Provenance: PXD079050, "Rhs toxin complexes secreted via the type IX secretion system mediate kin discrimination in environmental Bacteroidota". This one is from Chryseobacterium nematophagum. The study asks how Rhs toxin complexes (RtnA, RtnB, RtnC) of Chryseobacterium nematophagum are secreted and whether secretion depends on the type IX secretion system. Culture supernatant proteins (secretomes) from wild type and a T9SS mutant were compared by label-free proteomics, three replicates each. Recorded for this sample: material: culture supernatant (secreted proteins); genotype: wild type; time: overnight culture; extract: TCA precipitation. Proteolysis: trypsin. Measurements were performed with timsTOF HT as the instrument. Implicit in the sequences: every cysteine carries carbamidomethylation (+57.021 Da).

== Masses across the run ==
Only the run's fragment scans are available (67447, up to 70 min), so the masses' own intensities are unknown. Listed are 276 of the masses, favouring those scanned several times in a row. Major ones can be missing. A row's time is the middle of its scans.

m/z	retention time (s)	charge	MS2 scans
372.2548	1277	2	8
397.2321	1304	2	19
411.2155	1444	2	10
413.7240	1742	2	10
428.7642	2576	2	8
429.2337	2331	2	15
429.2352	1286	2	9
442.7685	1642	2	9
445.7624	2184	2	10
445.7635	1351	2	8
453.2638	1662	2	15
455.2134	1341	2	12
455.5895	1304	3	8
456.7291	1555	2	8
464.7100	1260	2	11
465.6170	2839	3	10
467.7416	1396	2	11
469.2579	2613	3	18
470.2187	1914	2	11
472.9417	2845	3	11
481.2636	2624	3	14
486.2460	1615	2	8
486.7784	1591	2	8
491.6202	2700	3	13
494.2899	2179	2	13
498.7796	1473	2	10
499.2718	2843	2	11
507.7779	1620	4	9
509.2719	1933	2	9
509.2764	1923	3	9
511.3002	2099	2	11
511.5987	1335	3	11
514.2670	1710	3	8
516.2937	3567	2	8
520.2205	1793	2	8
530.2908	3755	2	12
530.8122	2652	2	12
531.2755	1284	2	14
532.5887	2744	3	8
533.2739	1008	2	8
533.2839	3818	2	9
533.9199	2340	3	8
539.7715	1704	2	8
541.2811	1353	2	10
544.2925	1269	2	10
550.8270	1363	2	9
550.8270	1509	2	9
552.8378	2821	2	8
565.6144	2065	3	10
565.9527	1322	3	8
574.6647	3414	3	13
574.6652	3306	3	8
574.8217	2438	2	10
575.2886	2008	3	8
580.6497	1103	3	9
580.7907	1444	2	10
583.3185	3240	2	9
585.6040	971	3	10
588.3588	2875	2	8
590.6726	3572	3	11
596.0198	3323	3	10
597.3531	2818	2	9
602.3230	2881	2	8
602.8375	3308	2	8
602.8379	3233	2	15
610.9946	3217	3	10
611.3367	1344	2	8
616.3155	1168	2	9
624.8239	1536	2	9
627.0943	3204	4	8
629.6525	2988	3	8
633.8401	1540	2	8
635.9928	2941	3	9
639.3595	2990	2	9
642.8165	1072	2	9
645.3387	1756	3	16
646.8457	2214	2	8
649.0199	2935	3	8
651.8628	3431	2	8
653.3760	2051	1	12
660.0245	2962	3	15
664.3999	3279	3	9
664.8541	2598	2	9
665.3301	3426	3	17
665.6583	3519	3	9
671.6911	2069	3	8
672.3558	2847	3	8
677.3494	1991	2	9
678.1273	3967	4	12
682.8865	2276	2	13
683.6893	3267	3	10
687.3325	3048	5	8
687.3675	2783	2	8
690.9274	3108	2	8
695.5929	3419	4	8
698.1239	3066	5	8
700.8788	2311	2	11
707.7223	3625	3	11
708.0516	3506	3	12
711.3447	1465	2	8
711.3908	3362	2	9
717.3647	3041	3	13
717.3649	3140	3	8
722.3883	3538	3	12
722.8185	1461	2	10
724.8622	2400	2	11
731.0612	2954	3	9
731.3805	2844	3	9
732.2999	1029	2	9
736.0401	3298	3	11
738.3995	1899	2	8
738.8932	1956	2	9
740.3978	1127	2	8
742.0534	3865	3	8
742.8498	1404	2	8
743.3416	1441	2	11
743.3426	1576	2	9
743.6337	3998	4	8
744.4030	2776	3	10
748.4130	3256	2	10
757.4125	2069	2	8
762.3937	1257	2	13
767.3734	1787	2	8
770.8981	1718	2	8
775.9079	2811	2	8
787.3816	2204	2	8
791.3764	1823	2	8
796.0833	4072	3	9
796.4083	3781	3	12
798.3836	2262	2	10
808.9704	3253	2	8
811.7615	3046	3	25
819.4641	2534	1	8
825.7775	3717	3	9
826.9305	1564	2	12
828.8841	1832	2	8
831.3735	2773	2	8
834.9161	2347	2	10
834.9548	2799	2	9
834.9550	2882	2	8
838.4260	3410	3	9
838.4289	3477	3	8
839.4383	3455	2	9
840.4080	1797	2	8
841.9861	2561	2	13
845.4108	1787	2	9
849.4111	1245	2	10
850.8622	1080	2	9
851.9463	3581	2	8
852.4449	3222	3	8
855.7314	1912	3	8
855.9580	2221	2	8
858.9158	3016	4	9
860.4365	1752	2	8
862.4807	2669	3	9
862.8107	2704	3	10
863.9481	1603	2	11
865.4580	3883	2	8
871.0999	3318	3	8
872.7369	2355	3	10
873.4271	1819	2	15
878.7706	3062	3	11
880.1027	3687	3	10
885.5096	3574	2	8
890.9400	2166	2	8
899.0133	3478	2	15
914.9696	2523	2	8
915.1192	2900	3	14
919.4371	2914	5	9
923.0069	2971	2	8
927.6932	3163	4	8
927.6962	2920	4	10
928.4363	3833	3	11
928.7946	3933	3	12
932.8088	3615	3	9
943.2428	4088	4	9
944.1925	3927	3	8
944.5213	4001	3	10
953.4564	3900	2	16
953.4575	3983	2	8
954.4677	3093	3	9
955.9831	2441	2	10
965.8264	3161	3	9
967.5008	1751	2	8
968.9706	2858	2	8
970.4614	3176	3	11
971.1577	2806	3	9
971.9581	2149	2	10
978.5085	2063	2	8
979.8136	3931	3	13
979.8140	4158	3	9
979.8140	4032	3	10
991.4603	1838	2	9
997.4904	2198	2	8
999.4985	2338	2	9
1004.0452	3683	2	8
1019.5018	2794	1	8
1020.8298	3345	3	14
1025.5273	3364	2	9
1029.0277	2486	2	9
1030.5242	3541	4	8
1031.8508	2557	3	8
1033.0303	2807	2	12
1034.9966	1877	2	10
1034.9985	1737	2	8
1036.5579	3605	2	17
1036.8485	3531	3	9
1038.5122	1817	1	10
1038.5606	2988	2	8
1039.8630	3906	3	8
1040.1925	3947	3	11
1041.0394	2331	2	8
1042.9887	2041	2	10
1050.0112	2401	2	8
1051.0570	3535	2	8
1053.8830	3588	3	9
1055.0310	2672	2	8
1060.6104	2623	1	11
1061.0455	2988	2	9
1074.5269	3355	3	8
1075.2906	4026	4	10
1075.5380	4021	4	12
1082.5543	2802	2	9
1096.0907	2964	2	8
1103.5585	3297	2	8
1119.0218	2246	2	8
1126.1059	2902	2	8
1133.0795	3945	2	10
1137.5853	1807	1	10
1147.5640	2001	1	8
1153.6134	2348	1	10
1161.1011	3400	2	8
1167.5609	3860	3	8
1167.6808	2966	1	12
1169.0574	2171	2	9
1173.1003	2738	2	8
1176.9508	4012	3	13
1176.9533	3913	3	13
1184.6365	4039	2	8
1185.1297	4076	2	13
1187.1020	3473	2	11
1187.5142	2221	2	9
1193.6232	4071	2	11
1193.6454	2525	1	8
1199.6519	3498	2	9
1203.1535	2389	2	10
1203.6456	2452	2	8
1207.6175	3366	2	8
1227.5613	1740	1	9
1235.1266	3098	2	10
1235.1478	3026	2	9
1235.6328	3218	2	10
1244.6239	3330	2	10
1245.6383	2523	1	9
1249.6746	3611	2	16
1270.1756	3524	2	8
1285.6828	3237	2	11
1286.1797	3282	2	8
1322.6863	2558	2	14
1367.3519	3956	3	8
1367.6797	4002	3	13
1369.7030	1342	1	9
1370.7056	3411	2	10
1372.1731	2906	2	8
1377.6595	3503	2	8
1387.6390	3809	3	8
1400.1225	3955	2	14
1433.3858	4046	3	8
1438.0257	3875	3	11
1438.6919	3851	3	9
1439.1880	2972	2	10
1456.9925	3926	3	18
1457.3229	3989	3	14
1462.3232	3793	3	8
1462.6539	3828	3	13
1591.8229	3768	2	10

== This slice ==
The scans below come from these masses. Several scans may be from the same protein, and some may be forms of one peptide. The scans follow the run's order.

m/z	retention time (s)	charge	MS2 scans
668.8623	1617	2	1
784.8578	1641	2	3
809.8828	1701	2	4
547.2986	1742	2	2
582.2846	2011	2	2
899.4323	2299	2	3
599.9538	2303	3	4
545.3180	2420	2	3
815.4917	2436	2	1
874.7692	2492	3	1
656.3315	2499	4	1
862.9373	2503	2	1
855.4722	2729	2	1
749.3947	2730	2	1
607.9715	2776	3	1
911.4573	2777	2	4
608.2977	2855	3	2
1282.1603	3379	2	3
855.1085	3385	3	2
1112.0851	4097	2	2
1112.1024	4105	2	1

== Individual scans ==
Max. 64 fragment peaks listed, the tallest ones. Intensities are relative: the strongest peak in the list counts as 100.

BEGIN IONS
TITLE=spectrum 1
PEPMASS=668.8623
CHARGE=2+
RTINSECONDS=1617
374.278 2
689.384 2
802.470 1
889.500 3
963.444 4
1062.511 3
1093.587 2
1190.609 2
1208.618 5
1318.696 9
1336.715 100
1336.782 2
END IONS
What each peak is:
ion	m/z
y(3) +VKK	374.278
y(6) +AED	689.384
y(7) +L	802.470
y(8) +S	889.500
y(10) +GF	1093.587
y(11) +D	1208.618
b(9)	963.444
b(10) +V	1062.511
b(11) +K	1190.609
prec	1336.715
Assignment: KDGFSLAEDVKK
Probability: 99%
Source protein: DNA-binding response regulator (D1631_02335, A0A3M7LH95)

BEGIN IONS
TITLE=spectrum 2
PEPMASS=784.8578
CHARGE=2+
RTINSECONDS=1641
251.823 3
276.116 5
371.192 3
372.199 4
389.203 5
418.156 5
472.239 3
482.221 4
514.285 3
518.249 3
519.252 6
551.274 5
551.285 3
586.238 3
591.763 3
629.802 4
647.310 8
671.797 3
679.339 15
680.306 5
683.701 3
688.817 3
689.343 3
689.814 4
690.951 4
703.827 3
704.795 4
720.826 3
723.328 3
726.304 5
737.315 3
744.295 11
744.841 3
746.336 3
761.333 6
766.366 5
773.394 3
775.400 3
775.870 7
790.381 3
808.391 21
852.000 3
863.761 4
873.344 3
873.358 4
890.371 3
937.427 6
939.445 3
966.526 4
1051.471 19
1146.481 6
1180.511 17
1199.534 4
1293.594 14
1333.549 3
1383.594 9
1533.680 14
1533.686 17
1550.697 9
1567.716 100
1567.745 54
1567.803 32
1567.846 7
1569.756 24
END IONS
What each peak is:
ion	m/z
y(4)	551.285
y(5) +Q	679.339
y(6) +E	808.391
y(7) +E	937.427
y(8) +N	1051.471
y(9) +E	1180.511
y(10) +L	1293.594
y(10)^2+	647.310
b(3) +SST	276.116
b(4) +L	389.203
b(5) +E	518.249
b(7) +NE	761.333
b(8) +E	890.371
y(6)-H2O	790.381
y(11)-H2O^2+	688.817
b(4)-H2O	371.192
b(7)-NH3	744.295
b(8)-NH3	873.344
Assignment: SSTLENEEQEQFK
Probability: 99%
Source protein: DNA-binding response regulator (D1631_02335, A0A3M7LH95)

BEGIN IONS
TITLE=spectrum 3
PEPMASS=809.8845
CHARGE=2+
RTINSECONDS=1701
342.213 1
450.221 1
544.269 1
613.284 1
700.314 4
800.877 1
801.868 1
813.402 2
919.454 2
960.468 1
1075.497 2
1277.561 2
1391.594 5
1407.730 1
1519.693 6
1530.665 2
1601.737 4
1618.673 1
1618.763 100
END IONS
What each peak is:
ion	m/z
y(4)	450.221
y(5) +Y	613.284
y(6) +S	700.314
y(7) +I	813.402
y(8) +F	960.468
y(9) +D	1075.497
y(11) +SD	1277.561
y(12) +N	1391.594
y(13) +K	1519.693
b(3) +VKN	342.213
b(5) +SD	544.269
b(8) +DFI	919.454
prec-H2O^2+	800.877
prec	1618.763
Assignment: VKNSDDFISYSESK
Probability: 99%
Source protein: T9SS C-terminal target domain-containing protein (D1632_11810, A0A3M7L6U2)

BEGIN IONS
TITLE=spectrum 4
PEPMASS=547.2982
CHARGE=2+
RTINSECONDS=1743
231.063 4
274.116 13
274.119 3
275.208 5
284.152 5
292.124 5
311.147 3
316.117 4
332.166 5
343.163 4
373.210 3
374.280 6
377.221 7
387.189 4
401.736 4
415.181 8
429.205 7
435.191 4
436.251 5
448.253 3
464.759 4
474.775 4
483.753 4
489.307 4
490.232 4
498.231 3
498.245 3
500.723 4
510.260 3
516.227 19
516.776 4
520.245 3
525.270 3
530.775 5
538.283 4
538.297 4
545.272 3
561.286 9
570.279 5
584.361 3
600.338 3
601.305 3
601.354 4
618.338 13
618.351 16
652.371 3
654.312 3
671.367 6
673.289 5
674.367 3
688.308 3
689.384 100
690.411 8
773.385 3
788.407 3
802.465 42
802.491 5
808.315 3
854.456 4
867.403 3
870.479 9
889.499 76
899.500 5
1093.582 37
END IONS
Compared with scan 1, the neutral mass is about 243.13 Da lighter. Shared peaks include that scan's y(3), y(6), y(7) and y(8).
What each peak is:
ion	m/z
y(2) +KK	275.208
y(3) +V	374.280
y(4) +D	489.307
y(5) +E	618.351
y(6) +A	689.384
y(7) +L	802.465
y(7)^2+	401.736
y(8) +S	889.499
b(3) +GFS	292.124
y(5)-H2O	600.338
y(6)-H2O	671.367
y(8)-H2O^2+	436.251
b(3)-H2O	274.119
prec-H2O^2+	538.297
prec	1093.582
int. AED	316.117
int. AEDV	415.181
Assignment: GFSLAEDVKK
Probability: 99%
Source protein: DNA-binding response regulator (D1631_02335, A0A3M7LH95)

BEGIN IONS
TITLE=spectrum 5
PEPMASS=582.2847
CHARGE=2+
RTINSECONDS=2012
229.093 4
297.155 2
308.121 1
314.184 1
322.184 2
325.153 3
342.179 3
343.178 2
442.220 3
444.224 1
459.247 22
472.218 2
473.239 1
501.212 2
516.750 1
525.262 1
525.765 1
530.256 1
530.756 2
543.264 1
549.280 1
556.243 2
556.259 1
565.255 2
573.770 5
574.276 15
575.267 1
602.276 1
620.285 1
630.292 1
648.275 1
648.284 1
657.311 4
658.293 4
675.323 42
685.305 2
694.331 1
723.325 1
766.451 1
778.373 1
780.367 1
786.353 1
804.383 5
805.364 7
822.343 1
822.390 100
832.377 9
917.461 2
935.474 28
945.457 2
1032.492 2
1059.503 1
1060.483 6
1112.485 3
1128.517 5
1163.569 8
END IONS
What each peak is:
ion	m/z
y(2) +FR	322.184
y(3) +H	459.247
y(4) +D	574.276
y(5) +T	675.323
y(6) +F	822.390
y(7) +I	935.474
y(8)^2+ +N	525.262
b(2) +NN	229.093
b(3) +I	342.179
y(3)-NH3	442.220
y(4)-H2O	556.259
y(5)-H2O	657.311
y(5)-NH3	658.293
y(6)-H2O	804.383
y(6)-NH3	805.364
y(7)-H2O	917.461
y(8)-NH3	1032.492
y(8)-NH3^2+	516.750
b(3)-NH3	325.153
b(4)-NH3	472.218
a(3)	314.184
prec-NH3^2+	573.770
int. FTDH	501.212
y(8)^2+ isotope	525.765
Assignment: NNIFTDHFR
Probability: 99%
Source protein: T9SS C-terminal target domain-containing protein (D1632_11810, A0A3M7L6U2)

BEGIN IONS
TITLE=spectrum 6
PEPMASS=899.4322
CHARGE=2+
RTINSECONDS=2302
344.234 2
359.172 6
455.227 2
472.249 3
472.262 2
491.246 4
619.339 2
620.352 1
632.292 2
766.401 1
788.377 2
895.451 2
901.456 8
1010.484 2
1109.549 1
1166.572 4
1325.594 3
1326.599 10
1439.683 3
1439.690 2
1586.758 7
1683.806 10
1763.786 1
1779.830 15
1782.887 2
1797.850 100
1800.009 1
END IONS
What each peak is:
ion	m/z
y(4)	491.246
y(5) +K	619.339
y(7) +EF	895.451
y(8) +D	1010.484
y(9) +V	1109.549
y(10) +G	1166.572
y(11) +C	1326.599
y(12) +I	1439.683
y(13) +F	1586.758
y(14) +P	1683.806
b(3) +NPF	359.172
b(5) +IC	632.292
b(7) +GV	788.377
b(4)-NH3	455.227
prec	1797.850
Assignment: NPFICGVDEFKTQDK
Probability: 99%
Source protein: T9SS C-terminal target domain-containing protein (D1632_11810, A0A3M7L6U2)

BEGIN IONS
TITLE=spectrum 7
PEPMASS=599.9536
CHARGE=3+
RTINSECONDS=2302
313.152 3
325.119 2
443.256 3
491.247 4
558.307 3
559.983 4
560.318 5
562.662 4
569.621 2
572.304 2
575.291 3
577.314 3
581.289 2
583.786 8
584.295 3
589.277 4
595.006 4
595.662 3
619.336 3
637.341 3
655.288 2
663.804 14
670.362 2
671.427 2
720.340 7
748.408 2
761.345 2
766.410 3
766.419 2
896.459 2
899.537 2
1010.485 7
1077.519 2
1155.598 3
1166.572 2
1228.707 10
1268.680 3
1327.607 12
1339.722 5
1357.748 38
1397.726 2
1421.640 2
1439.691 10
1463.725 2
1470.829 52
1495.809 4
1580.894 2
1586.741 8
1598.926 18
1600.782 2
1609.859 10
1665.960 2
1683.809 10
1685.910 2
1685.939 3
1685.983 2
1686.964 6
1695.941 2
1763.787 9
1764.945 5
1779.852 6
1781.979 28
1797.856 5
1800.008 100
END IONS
Same neutral mass as scan 6, at another charge and at about the same time. Shared peaks include scan 6's y(4), y(5), y(8), y(10), y(12), y(13) and y(14).
What each peak is:
ion	m/z
y(4)	491.247
y(5) +K	619.336
y(6) +F	766.410
y(8) +DE	1010.485
y(10) +GV	1166.572
y(10)^2+	583.786
y(11)^2+ +C	663.804
y(12) +I	1439.691
y(12)^2+	720.340
y(13) +F	1586.741
y(14) +P	1683.809
y(6)-H2O	748.408
y(11)-NH3^2+	655.288
prec	1797.856
Assignment: NPFICGVDEFKTQDK
Probability: 99%
Source protein: T9SS C-terminal target domain-containing protein (D1632_11810, A0A3M7L6U2)

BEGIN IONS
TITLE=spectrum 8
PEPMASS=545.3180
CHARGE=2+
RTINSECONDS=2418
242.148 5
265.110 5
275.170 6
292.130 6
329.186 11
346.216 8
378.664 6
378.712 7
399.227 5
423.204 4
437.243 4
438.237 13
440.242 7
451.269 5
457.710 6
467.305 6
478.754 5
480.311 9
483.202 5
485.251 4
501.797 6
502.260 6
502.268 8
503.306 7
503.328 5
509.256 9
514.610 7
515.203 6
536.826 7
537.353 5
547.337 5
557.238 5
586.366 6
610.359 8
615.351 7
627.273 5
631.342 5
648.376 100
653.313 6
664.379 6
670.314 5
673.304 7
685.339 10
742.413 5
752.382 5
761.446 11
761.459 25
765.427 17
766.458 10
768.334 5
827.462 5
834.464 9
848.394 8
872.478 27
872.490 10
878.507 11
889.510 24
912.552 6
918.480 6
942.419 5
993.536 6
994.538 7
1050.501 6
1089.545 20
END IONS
What each peak is:
ion	m/z
y(2) +QK	275.170
y(3) +Y	438.237
y(5) +PI	648.376
y(6) +L	761.459
y(7) +Q	889.510
y(8)^2+ +L	501.797
b(3) +SLQ	329.186
y(5)-NH3	631.342
y(7)-NH3	872.490
int. PIYQ	502.268
Assignment: SLQLPIYQK
Probability: 99%
Source protein: T9SS C-terminal target domain-containing protein (D1632_11810, A0A3M7L6U2)

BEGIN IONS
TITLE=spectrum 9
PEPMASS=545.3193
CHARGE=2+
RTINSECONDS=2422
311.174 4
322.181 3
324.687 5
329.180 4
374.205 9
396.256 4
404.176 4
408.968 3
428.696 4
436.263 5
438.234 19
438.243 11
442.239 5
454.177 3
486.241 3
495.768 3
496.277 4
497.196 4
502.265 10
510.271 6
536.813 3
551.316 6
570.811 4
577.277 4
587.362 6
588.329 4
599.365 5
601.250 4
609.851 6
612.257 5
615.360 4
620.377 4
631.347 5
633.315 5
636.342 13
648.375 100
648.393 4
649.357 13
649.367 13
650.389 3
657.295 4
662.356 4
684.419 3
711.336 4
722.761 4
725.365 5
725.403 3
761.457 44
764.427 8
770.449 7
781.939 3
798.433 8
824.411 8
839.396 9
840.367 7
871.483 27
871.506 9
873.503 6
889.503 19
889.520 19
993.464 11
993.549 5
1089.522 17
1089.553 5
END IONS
The same precursor as scan 8 and at about the same time. Recurring here: that scan's b(3), y(3), y(5), y(6) and y(7).
What each peak is:
ion	m/z
y(3) +YQK	438.234
y(4) +I	551.316
y(5) +P	648.375
y(5)^2+	324.687
y(6) +L	761.457
y(7) +Q	889.520
b(3) +SLQ	329.180
y(5)-NH3	631.347
b(3)-H2O	311.174
b(7)-NH3	798.433
prec-NH3^2+	536.813
int. PIY	374.205
int. PIYQ	502.265
Assignment: SLQLPIYQK
Probability: 99%
Source protein: T9SS C-terminal target domain-containing protein (D1632_11810, A0A3M7L6U2)

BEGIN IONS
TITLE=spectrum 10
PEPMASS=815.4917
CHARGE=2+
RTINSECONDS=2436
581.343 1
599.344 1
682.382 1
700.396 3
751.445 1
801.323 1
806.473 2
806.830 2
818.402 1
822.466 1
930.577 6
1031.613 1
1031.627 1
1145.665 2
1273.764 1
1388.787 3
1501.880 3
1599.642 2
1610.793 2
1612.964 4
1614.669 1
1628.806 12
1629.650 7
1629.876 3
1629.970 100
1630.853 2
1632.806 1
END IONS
What each peak is:
ion	m/z
y(8)	930.577
y(9) +T	1031.627
y(10) +N	1145.665
y(11) +K	1273.764
y(12) +D	1388.787
y(13) +I	1501.880
y(13)^2+	751.445
b(5)	599.344
b(6) +T	700.396
b(5)-H2O	581.343
b(6)-H2O	682.382
prec-H2O^2+	806.473
prec	1629.970
Assignment: KIDKNTPIIFLTAR
Probability: 90%
Source protein: DNA-binding response regulator (D1631_02335, A0A3M7LH95)

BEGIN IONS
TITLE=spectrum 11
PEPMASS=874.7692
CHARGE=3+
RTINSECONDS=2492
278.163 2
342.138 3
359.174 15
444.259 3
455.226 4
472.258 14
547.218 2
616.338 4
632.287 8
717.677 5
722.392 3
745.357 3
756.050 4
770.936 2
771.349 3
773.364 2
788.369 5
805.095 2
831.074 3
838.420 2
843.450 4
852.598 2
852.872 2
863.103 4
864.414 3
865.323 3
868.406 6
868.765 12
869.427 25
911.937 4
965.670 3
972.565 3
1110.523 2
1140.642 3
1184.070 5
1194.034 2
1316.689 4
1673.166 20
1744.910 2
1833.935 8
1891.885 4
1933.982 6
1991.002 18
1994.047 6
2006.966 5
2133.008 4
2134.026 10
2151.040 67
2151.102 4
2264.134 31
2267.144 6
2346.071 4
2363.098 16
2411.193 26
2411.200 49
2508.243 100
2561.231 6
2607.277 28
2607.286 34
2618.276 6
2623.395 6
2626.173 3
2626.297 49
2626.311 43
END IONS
Compared with scan 6, the neutral mass is about 824.44 Da heavier. Recurring here: scan 6's b(3), b(5) and b(7). Shifted by that mass: scan 6's y(9) to 1933.982 (y(17) here), y(10) to 1991.002 (y(18) here), y(12) to 2264.134 (y(20) here), y(13) to 2411.193 (y(21) here), y(14) to 2508.243 (y(22) here).
What each peak is:
ion	m/z
y(6)	616.338
y(8) +LN	843.450
y(13)^2+	722.392
y(17)	1933.982
y(18) +G	1991.002
y(20) +IC	2264.134
y(21) +F	2411.193
y(22) +P	2508.243
b(3) +NPF	359.174
b(4) +I	472.258
b(5) +C	632.287
b(7) +GV	788.369
b(17)	2006.966
b(19) +GS	2151.040
b(21) +PD	2363.098
b(4)-NH3	455.226
b(7)-NH3	771.349
b(19)-H2O	2133.008
b(19)-NH3	2134.026
b(21)-NH3	2346.071
a(4)	444.259
prec-H2O^3+	868.765
Assignment: NPFICGVDEFKTQDKLNGSPDLK
Probability: 99%
Source protein: T9SS C-terminal target domain-containing protein (D1632_11810, A0A3M7L6U2)

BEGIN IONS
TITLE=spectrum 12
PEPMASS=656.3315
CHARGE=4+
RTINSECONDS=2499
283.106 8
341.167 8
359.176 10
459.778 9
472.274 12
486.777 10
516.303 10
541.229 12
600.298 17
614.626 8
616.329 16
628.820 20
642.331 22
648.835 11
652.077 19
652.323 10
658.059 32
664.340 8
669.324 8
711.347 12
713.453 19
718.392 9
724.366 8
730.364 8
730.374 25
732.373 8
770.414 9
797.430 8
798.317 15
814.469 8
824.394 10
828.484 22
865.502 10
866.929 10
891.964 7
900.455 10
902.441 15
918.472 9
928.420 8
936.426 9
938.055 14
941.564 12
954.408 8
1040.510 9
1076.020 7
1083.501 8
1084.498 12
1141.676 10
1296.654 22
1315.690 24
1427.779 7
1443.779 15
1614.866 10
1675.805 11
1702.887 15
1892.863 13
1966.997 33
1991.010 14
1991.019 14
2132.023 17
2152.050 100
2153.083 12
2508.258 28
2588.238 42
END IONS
Same neutral mass as scan 11, at another charge and at about the same time. The peaks in common include scan 11's b(3), y(6), y(18) and y(22).
What each peak is:
ion	m/z
y(4)	472.274
y(6) +GS	616.329
y(7) +N	730.374
y(12)	1315.690
y(13) +K	1443.779
y(18)	1991.010
y(18)^3+	664.340
y(22)	2508.258
b(3) +NPF	359.176
b(19)^2+	1076.020
y(15)-NH3	1702.887
b(3)-H2O	341.167
prec-NH3^4+	652.077
prec-NH3^4+ isotope	652.323
Assignment: NPFICGVDEFKTQDKLNGSPDLK
Probability: 90%
Source protein: T9SS C-terminal target domain-containing protein (D1632_11810, A0A3M7L6U2)

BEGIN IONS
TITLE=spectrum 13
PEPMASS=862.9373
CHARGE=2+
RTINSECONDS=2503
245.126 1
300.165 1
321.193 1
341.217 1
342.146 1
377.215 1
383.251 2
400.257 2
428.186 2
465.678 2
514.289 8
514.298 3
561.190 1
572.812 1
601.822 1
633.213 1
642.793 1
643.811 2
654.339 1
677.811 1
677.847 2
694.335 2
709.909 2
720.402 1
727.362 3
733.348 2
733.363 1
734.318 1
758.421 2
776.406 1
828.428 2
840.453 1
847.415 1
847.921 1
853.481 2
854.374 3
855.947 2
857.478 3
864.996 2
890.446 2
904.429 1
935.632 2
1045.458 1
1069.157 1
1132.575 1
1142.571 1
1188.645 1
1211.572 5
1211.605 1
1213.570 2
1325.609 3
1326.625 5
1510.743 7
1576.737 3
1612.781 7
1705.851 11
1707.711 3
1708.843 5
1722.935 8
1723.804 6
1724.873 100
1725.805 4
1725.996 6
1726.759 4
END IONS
What each peak is:
ion	m/z
y(6)	694.335
y(7) +C	854.374
y(10) +PFI	1211.572
y(11) +N	1325.609
y(12)^2+ +K	727.362
y(13) +G	1510.743
b(4)	400.257
b(5) +N	514.298
b(7) +PF	758.421
b(8)-H2O	853.481
prec	1724.873
Assignment: LTGKNPFICGVDEFK
Probability: 90%
Source protein: T9SS C-terminal target domain-containing protein (D1632_11810, A0A3M7L6U2)

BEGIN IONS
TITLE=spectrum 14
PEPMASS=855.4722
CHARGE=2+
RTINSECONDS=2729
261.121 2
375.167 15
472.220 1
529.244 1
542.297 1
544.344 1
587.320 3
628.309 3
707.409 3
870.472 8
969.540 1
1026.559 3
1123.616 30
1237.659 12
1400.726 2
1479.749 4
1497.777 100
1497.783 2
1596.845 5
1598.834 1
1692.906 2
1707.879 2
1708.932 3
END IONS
What each peak is:
ion	m/z
y(5)	544.344
y(6) +Y	707.409
y(7) +Y	870.472
y(8) +V	969.540
y(9) +G	1026.559
y(10) +P	1123.616
y(11) +N	1237.659
y(12) +Y	1400.726
y(13) +P	1497.777
y(14) +V	1596.845
b(5)	587.320
int. PYN	375.167
int. PYNP	472.220
int. PYNPG	529.244
int. PYNPGV	628.309
Assignment: IVPYNPGVYYQGIVK
Probability: 99%
Source protein: T9SS C-terminal target domain-containing protein (D1632_11810, A0A3M7L6U2)

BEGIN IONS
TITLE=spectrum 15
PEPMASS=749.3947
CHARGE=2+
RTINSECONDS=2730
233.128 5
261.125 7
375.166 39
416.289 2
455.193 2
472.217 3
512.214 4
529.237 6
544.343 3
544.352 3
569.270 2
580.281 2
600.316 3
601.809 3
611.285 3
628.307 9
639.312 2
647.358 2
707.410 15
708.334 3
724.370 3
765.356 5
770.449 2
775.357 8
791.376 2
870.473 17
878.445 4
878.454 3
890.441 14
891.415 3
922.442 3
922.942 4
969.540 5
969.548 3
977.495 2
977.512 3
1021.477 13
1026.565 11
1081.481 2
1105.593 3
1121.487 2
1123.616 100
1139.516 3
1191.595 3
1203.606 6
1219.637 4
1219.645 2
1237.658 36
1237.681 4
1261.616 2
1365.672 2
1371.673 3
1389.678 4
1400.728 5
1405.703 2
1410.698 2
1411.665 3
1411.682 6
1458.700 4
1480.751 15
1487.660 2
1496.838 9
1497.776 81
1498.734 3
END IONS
Against scan 14, this peptide measures about 212.16 Da lighter. Recurring here: scan 14's y(5), y(6), y(7), y(8), y(9), y(10), y(11) and y(12). Shifted by that mass: that scan's b(5) to 375.166 (b(3) here).
What each peak is:
ion	m/z
y(4)	416.289
y(5) +Q	544.343
y(6) +Y	707.410
y(7) +Y	870.473
y(8) +V	969.540
y(9) +G	1026.565
y(10) +P	1123.616
y(11) +N	1237.658
y(12) +Y	1400.728
b(2) +PY	261.125
b(3) +N	375.166
b(4) +P	472.217
b(5) +G	529.237
b(6) +V	628.307
b(7) +Y	791.376
b(10) +YQG	1139.516
b(4)-NH3	455.193
b(5)-NH3	512.214
b(6)-NH3	611.285
b(10)-H2O	1121.487
a(2)	233.128
a(6)	600.316
prec	1497.776
int. PGVYY	580.281
int. PGVYYQ	708.334
Assignment: PYNPGVYYQGIVK
Probability: 99%
Source protein: T9SS C-terminal target domain-containing protein (D1632_11810, A0A3M7L6U2)

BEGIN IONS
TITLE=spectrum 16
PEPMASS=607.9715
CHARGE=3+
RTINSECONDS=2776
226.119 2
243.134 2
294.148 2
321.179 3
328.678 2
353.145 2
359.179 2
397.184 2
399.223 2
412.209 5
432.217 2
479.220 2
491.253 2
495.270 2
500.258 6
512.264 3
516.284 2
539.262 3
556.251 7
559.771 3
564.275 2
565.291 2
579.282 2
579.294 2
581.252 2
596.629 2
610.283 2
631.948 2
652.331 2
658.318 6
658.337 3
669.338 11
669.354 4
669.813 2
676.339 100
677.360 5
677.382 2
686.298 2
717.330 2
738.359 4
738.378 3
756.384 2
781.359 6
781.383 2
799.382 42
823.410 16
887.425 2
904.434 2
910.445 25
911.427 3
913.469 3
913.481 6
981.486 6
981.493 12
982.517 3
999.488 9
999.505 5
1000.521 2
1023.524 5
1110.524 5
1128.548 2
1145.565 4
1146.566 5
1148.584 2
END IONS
What each peak is:
ion	m/z
y(4)	432.217
y(5) +F	579.294
y(6) +P	676.339
y(7) +F	823.410
y(7)^2+	412.209
y(8) +S	910.445
y(9) +I	1023.524
y(9)^2+	512.264
b(7)	799.382
b(9) +IS	999.505
b(9)^2+	500.258
b(10) +F	1146.566
b(14)^2+	781.383
b(2)-H2O	226.119
b(6)-H2O	652.331
b(9)-H2O	981.486
b(9)-H2O^2+	491.253
b(10)-H2O	1128.548
int. LE	243.134
Assignment: DKPESLEISFPFNGNK
Probability: 90%
Source protein: T9SS C-terminal target domain-containing protein (D1632_11810, A0A3M7L6U2)

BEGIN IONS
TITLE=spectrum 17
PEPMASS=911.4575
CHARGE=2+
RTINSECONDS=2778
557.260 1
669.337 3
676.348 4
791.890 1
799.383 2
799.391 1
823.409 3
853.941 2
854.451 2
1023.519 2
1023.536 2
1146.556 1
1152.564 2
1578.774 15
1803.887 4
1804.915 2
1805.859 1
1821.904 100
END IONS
The same neutral mass as scan 16, at another charge and at about the same time. Shared peaks include that scan's b(7), b(10), y(6), y(7) and y(9).
What each peak is:
ion	m/z
y(6)	676.348
y(7) +F	823.409
y(9) +IS	1023.519
y(10) +E	1152.564
y(14)	1578.774
y(15)^2+ +K	853.941
b(5)	557.260
b(7) +LE	799.383
b(10) +ISF	1146.556
prec	1821.904
Assignment: DKPESLEISFPFNGNK
Probability: 90%
Source protein: T9SS C-terminal target domain-containing protein (D1632_11810, A0A3M7L6U2)

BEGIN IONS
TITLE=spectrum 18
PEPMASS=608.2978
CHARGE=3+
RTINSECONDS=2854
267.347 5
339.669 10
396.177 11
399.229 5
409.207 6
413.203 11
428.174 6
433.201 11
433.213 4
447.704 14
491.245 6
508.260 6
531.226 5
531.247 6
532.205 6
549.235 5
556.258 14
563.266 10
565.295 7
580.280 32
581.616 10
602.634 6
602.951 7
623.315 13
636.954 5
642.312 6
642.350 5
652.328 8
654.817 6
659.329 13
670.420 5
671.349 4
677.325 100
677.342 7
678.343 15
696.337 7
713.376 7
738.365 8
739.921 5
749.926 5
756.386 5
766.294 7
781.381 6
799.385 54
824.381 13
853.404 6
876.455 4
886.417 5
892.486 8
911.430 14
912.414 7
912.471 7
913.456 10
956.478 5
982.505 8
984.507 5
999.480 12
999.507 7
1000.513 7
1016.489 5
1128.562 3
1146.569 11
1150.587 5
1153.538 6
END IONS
Relative to scan 17, the neutral mass is about 0.97 Da heavier. Recurring here: that scan's b(7) and b(10). Moved by the same mass: scan 17's y(6) to 677.325, y(7) to 824.381, y(10) to 1153.538.
What each peak is:
ion	m/z
y(4)	433.201
y(5) +F	580.280
y(6) +P	677.325
y(7) +F	824.381
y(8) +S	911.430
y(10) +EI	1153.538
y(12)^2+ +SL	677.342
b(7)	799.385
b(8) +I	912.471
b(9) +S	999.507
b(10) +F	1146.569
y(8)-NH3^2+	447.704
b(6)-H2O	652.328
b(7)-H2O	781.381
b(9)-H2O^2+	491.245
b(10)-H2O	1128.562
prec-NH3^3+	602.634
b(9) isotope	1000.513
Assignment: DKPESLEISFPFN(deam)GNK
Probability: 85%
Close rivals: DKPESLEISFPFNGN(deam)K (10%)
Source protein: T9SS C-terminal target domain-containing protein (D1632_11810, A0A3M7L6U2)

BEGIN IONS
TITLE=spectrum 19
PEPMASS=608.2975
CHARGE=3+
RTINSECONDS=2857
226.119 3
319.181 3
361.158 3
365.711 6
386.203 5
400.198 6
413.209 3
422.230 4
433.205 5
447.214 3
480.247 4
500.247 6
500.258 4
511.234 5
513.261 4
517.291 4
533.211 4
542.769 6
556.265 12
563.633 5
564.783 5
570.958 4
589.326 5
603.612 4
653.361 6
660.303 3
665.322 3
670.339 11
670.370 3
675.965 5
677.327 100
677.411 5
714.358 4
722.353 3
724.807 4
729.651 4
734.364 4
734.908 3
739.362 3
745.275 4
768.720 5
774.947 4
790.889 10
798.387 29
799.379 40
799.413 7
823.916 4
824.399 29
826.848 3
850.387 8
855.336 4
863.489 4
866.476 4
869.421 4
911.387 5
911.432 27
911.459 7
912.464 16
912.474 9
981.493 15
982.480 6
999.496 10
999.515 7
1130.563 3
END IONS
The same precursor as scan 18 and at about the same time. Shared peaks include scan 18's b(7), b(8), b(9), y(4), y(6), y(7) and y(8).
What each peak is:
ion	m/z
y(4)	433.205
y(6) +PF	677.327
y(7) +F	824.399
y(8) +S	911.432
b(6)	670.339
b(7) +E	799.379
b(7)^2+	400.198
b(8) +I	912.464
b(9) +S	999.496
b(9)^2+	500.258
y(6)-NH3	660.303
y(8)-H2O^2+	447.214
b(2)-H2O	226.119
b(9)-H2O	981.493
b(9)-NH3	982.480
b(10)-H2O^2+	564.783
int. PESLE	556.265
Assignment: DKPESLEISFPFN(deam)GNK
Probability: 70%
Close rivals: DKPESLEISFPFNGN(deam)K (15%)
Source protein: T9SS C-terminal target domain-containing protein (D1632_11810, A0A3M7L6U2)

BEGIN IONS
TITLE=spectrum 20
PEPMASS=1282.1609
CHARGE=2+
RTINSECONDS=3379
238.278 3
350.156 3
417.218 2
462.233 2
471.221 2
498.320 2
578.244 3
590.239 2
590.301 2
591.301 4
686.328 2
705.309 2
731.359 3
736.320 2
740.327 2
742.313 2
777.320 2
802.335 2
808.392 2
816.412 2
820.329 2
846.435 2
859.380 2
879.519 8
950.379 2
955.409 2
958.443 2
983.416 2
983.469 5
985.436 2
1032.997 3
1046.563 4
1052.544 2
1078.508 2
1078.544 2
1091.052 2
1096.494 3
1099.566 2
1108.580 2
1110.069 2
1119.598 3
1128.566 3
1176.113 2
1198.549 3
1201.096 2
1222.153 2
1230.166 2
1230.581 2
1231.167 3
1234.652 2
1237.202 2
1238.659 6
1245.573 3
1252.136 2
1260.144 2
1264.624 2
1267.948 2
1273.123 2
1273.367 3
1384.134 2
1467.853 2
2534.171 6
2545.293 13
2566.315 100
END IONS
What each peak is:
ion	m/z
y(7)	879.519
y(10) +PFD	1238.659
b(4)	462.233
b(6) +GA	590.301
b(7) +D	705.309
b(9) +DY	983.416
b(10) +I	1096.494
y(19)-NH3^2+	1099.566
b(8)-H2O	802.335
a(9)	955.409
prec-H2O^2+	1273.123
Assignment: GYQLGADDYITKPFDTELLLYK
Probability: 90%
Source protein: DNA-binding response regulator (D1631_02335, A0A3M7LH95)

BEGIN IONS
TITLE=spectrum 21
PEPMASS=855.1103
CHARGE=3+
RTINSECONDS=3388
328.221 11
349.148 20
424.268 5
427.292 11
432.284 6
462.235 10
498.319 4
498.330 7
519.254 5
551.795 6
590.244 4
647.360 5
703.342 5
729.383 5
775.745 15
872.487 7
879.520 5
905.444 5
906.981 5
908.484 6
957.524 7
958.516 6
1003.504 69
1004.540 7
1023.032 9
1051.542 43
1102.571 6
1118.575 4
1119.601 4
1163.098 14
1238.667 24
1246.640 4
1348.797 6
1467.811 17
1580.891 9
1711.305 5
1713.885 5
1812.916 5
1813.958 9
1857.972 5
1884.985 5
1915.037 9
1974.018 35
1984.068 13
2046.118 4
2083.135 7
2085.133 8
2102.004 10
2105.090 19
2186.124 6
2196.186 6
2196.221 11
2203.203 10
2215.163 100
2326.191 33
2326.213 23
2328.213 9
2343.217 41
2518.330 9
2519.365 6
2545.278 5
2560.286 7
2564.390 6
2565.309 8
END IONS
The same neutral mass as scan 20, in a different charge state and at about the same time. Recurring here: that scan's b(4), y(7) and y(10).
What each peak is:
ion	m/z
y(7)	879.520
y(10) +PFD	1238.667
y(12) +TK	1467.811
y(13) +I	1580.891
y(14)^2+ +Y	872.487
y(16) +DD	1974.018
y(17)^2+ +A	1023.032
y(18)^2+ +G	1051.542
y(19) +L	2215.163
y(20) +Q	2343.217
b(3) +GYQ	349.148
b(4) +L	462.235
b(5) +G	519.254
y(20)-NH3	2326.191
y(20)-H2O^2+	1163.098
b(13)-NH3^2+	703.342
b(20)-H2O^2+	1118.575
int. PFDTE	590.244
Assignment: GYQLGADDYITKPFDTELLLYK
Probability: 90%
Source protein: DNA-binding response regulator (D1631_02335, A0A3M7LH95)

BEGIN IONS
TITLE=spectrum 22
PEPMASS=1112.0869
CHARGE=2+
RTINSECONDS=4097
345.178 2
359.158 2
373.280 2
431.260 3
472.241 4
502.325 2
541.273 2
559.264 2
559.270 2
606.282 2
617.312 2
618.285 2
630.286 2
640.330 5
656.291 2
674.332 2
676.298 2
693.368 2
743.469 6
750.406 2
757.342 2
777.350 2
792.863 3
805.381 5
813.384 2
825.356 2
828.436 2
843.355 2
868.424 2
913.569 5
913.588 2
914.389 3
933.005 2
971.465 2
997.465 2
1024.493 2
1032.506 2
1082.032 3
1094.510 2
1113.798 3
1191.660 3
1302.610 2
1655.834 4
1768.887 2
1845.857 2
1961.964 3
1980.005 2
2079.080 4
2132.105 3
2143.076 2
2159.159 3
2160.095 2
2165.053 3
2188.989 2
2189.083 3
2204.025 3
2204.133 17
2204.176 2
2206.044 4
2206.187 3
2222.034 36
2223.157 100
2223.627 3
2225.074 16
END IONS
What each peak is:
ion	m/z
y(3) +ILK	373.280
y(4) +E	502.325
y(6) +LQ	743.469
y(8) +AV	913.569
y(10) +DY	1191.660
y(16)^2+	933.005
y(17) +D	1980.005
b(4)	359.158
b(5) +I	472.241
b(6) +S	559.270
b(8) +VM(ox)	805.381
b(10) +NI	1032.506
b(7)-H2O	640.330
prec	2223.157
Assignment: AATDISVM(ox)NIDYAVLQEILK
Probability: 90%
Source protein: T9SS C-terminal target domain-containing protein (D1632_11810, A0A3M7L6U2)

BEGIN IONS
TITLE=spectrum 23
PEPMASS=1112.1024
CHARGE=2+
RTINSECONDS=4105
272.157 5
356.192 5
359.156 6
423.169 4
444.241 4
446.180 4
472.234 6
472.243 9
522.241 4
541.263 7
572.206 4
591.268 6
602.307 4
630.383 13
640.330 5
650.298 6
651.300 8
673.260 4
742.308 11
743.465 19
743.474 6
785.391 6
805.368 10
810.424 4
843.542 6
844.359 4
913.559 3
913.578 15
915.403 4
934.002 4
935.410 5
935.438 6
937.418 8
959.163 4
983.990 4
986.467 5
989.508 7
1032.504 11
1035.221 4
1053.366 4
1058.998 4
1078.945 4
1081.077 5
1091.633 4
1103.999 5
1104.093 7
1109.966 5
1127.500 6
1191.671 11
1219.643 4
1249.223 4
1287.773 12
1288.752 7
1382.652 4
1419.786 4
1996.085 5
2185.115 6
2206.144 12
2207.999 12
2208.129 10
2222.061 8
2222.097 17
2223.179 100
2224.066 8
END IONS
Same precursor as scan 22 and at about the same time. Recurring here: scan 22's b(4), b(5), b(8), b(10), y(6), y(8) and y(10).
What each peak is:
ion	m/z
y(5)	630.383
y(6) +L	743.465
y(8) +AV	913.578
y(10) +DY	1191.671
b(4)	359.156
b(5) +I	472.243
b(8) +SVM(ox)	805.368
b(10) +NI	1032.504
b(6)-H2O	541.263
b(7)-H2O	640.330
Assignment: AATDISVM(ox)NIDYAVLQEILK
Probability: 90%
Source protein: T9SS C-terminal target domain-containing protein (D1632_11810, A0A3M7L6U2)

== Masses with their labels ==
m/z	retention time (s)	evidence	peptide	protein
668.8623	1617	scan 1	KDGFSLAEDVKK	DNA-binding response regulator (A0A3M7LH95)
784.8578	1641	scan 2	SSTLENEEQEQFK	DNA-binding response regulator (A0A3M7LH95)
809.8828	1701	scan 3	VKNSDDFISYSESK	T9SS C-terminal target domain-containing protein (A0A3M7L6U2)
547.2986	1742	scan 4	GFSLAEDVKK	DNA-binding response regulator (A0A3M7LH95)
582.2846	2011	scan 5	NNIFTDHFR	T9SS C-terminal target domain-containing protein (A0A3M7L6U2)
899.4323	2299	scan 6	NPFICGVDEFKTQDK	T9SS C-terminal target domain-containing protein (A0A3M7L6U2)
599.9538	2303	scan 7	NPFICGVDEFKTQDK	T9SS C-terminal target domain-containing protein (A0A3M7L6U2)
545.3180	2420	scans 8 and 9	SLQLPIYQK	T9SS C-terminal target domain-containing protein (A0A3M7L6U2)
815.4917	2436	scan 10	KIDKNTPIIFLTAR	DNA-binding response regulator (A0A3M7LH95)
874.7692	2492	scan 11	NPFICGVDEFKTQDKLNGSPDLK	T9SS C-terminal target domain-containing protein (A0A3M7L6U2)
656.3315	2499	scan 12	NPFICGVDEFKTQDKLNGSPDLK	T9SS C-terminal target domain-containing protein (A0A3M7L6U2)
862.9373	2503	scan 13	LTGKNPFICGVDEFK	T9SS C-terminal target domain-containing protein (A0A3M7L6U2)
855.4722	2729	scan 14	IVPYNPGVYYQGIVK	T9SS C-terminal target domain-containing protein (A0A3M7L6U2)
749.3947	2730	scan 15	PYNPGVYYQGIVK	T9SS C-terminal target domain-containing protein (A0A3M7L6U2)
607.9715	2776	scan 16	DKPESLEISFPFNGNK	T9SS C-terminal target domain-containing protein (A0A3M7L6U2)
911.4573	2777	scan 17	DKPESLEISFPFNGNK	T9SS C-terminal target domain-containing protein (A0A3M7L6U2)
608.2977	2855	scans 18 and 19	DKPESLEISFPFN(deam)GNK (site uncertain)	T9SS C-terminal target domain-containing protein (A0A3M7L6U2)
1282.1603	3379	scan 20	GYQLGADDYITKPFDTELLLYK	DNA-binding response regulator (A0A3M7LH95)
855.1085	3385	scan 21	GYQLGADDYITKPFDTELLLYK	DNA-binding response regulator (A0A3M7LH95)
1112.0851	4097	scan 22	AATDISVM(ox)NIDYAVLQEILK	T9SS C-terminal target domain-containing protein (A0A3M7L6U2)
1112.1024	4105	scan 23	AATDISVM(ox)NIDYAVLQEILK	T9SS C-terminal target domain-containing protein (A0A3M7L6U2)

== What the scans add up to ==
- Scans 1, 2, 4, 10, 20 and 21: 5 peptides of DNA-binding response regulator (D1631_02335, A0A3M7LH95). These scans cover residues 59-83, 92-113 and 121-133 of its 228 residues.
- Scans 3, 5, 6, 7, 8, 9, 11, 12, 13, 14, 15, 16, 17, 18, 19, 22 and 23: 10 peptides of T9SS C-terminal target domain-containing protein (D1632_11810, A0A3M7L6U2). These scans cover residues 51-95, 104-112, 120-134 and 167-207 of its 721 residues.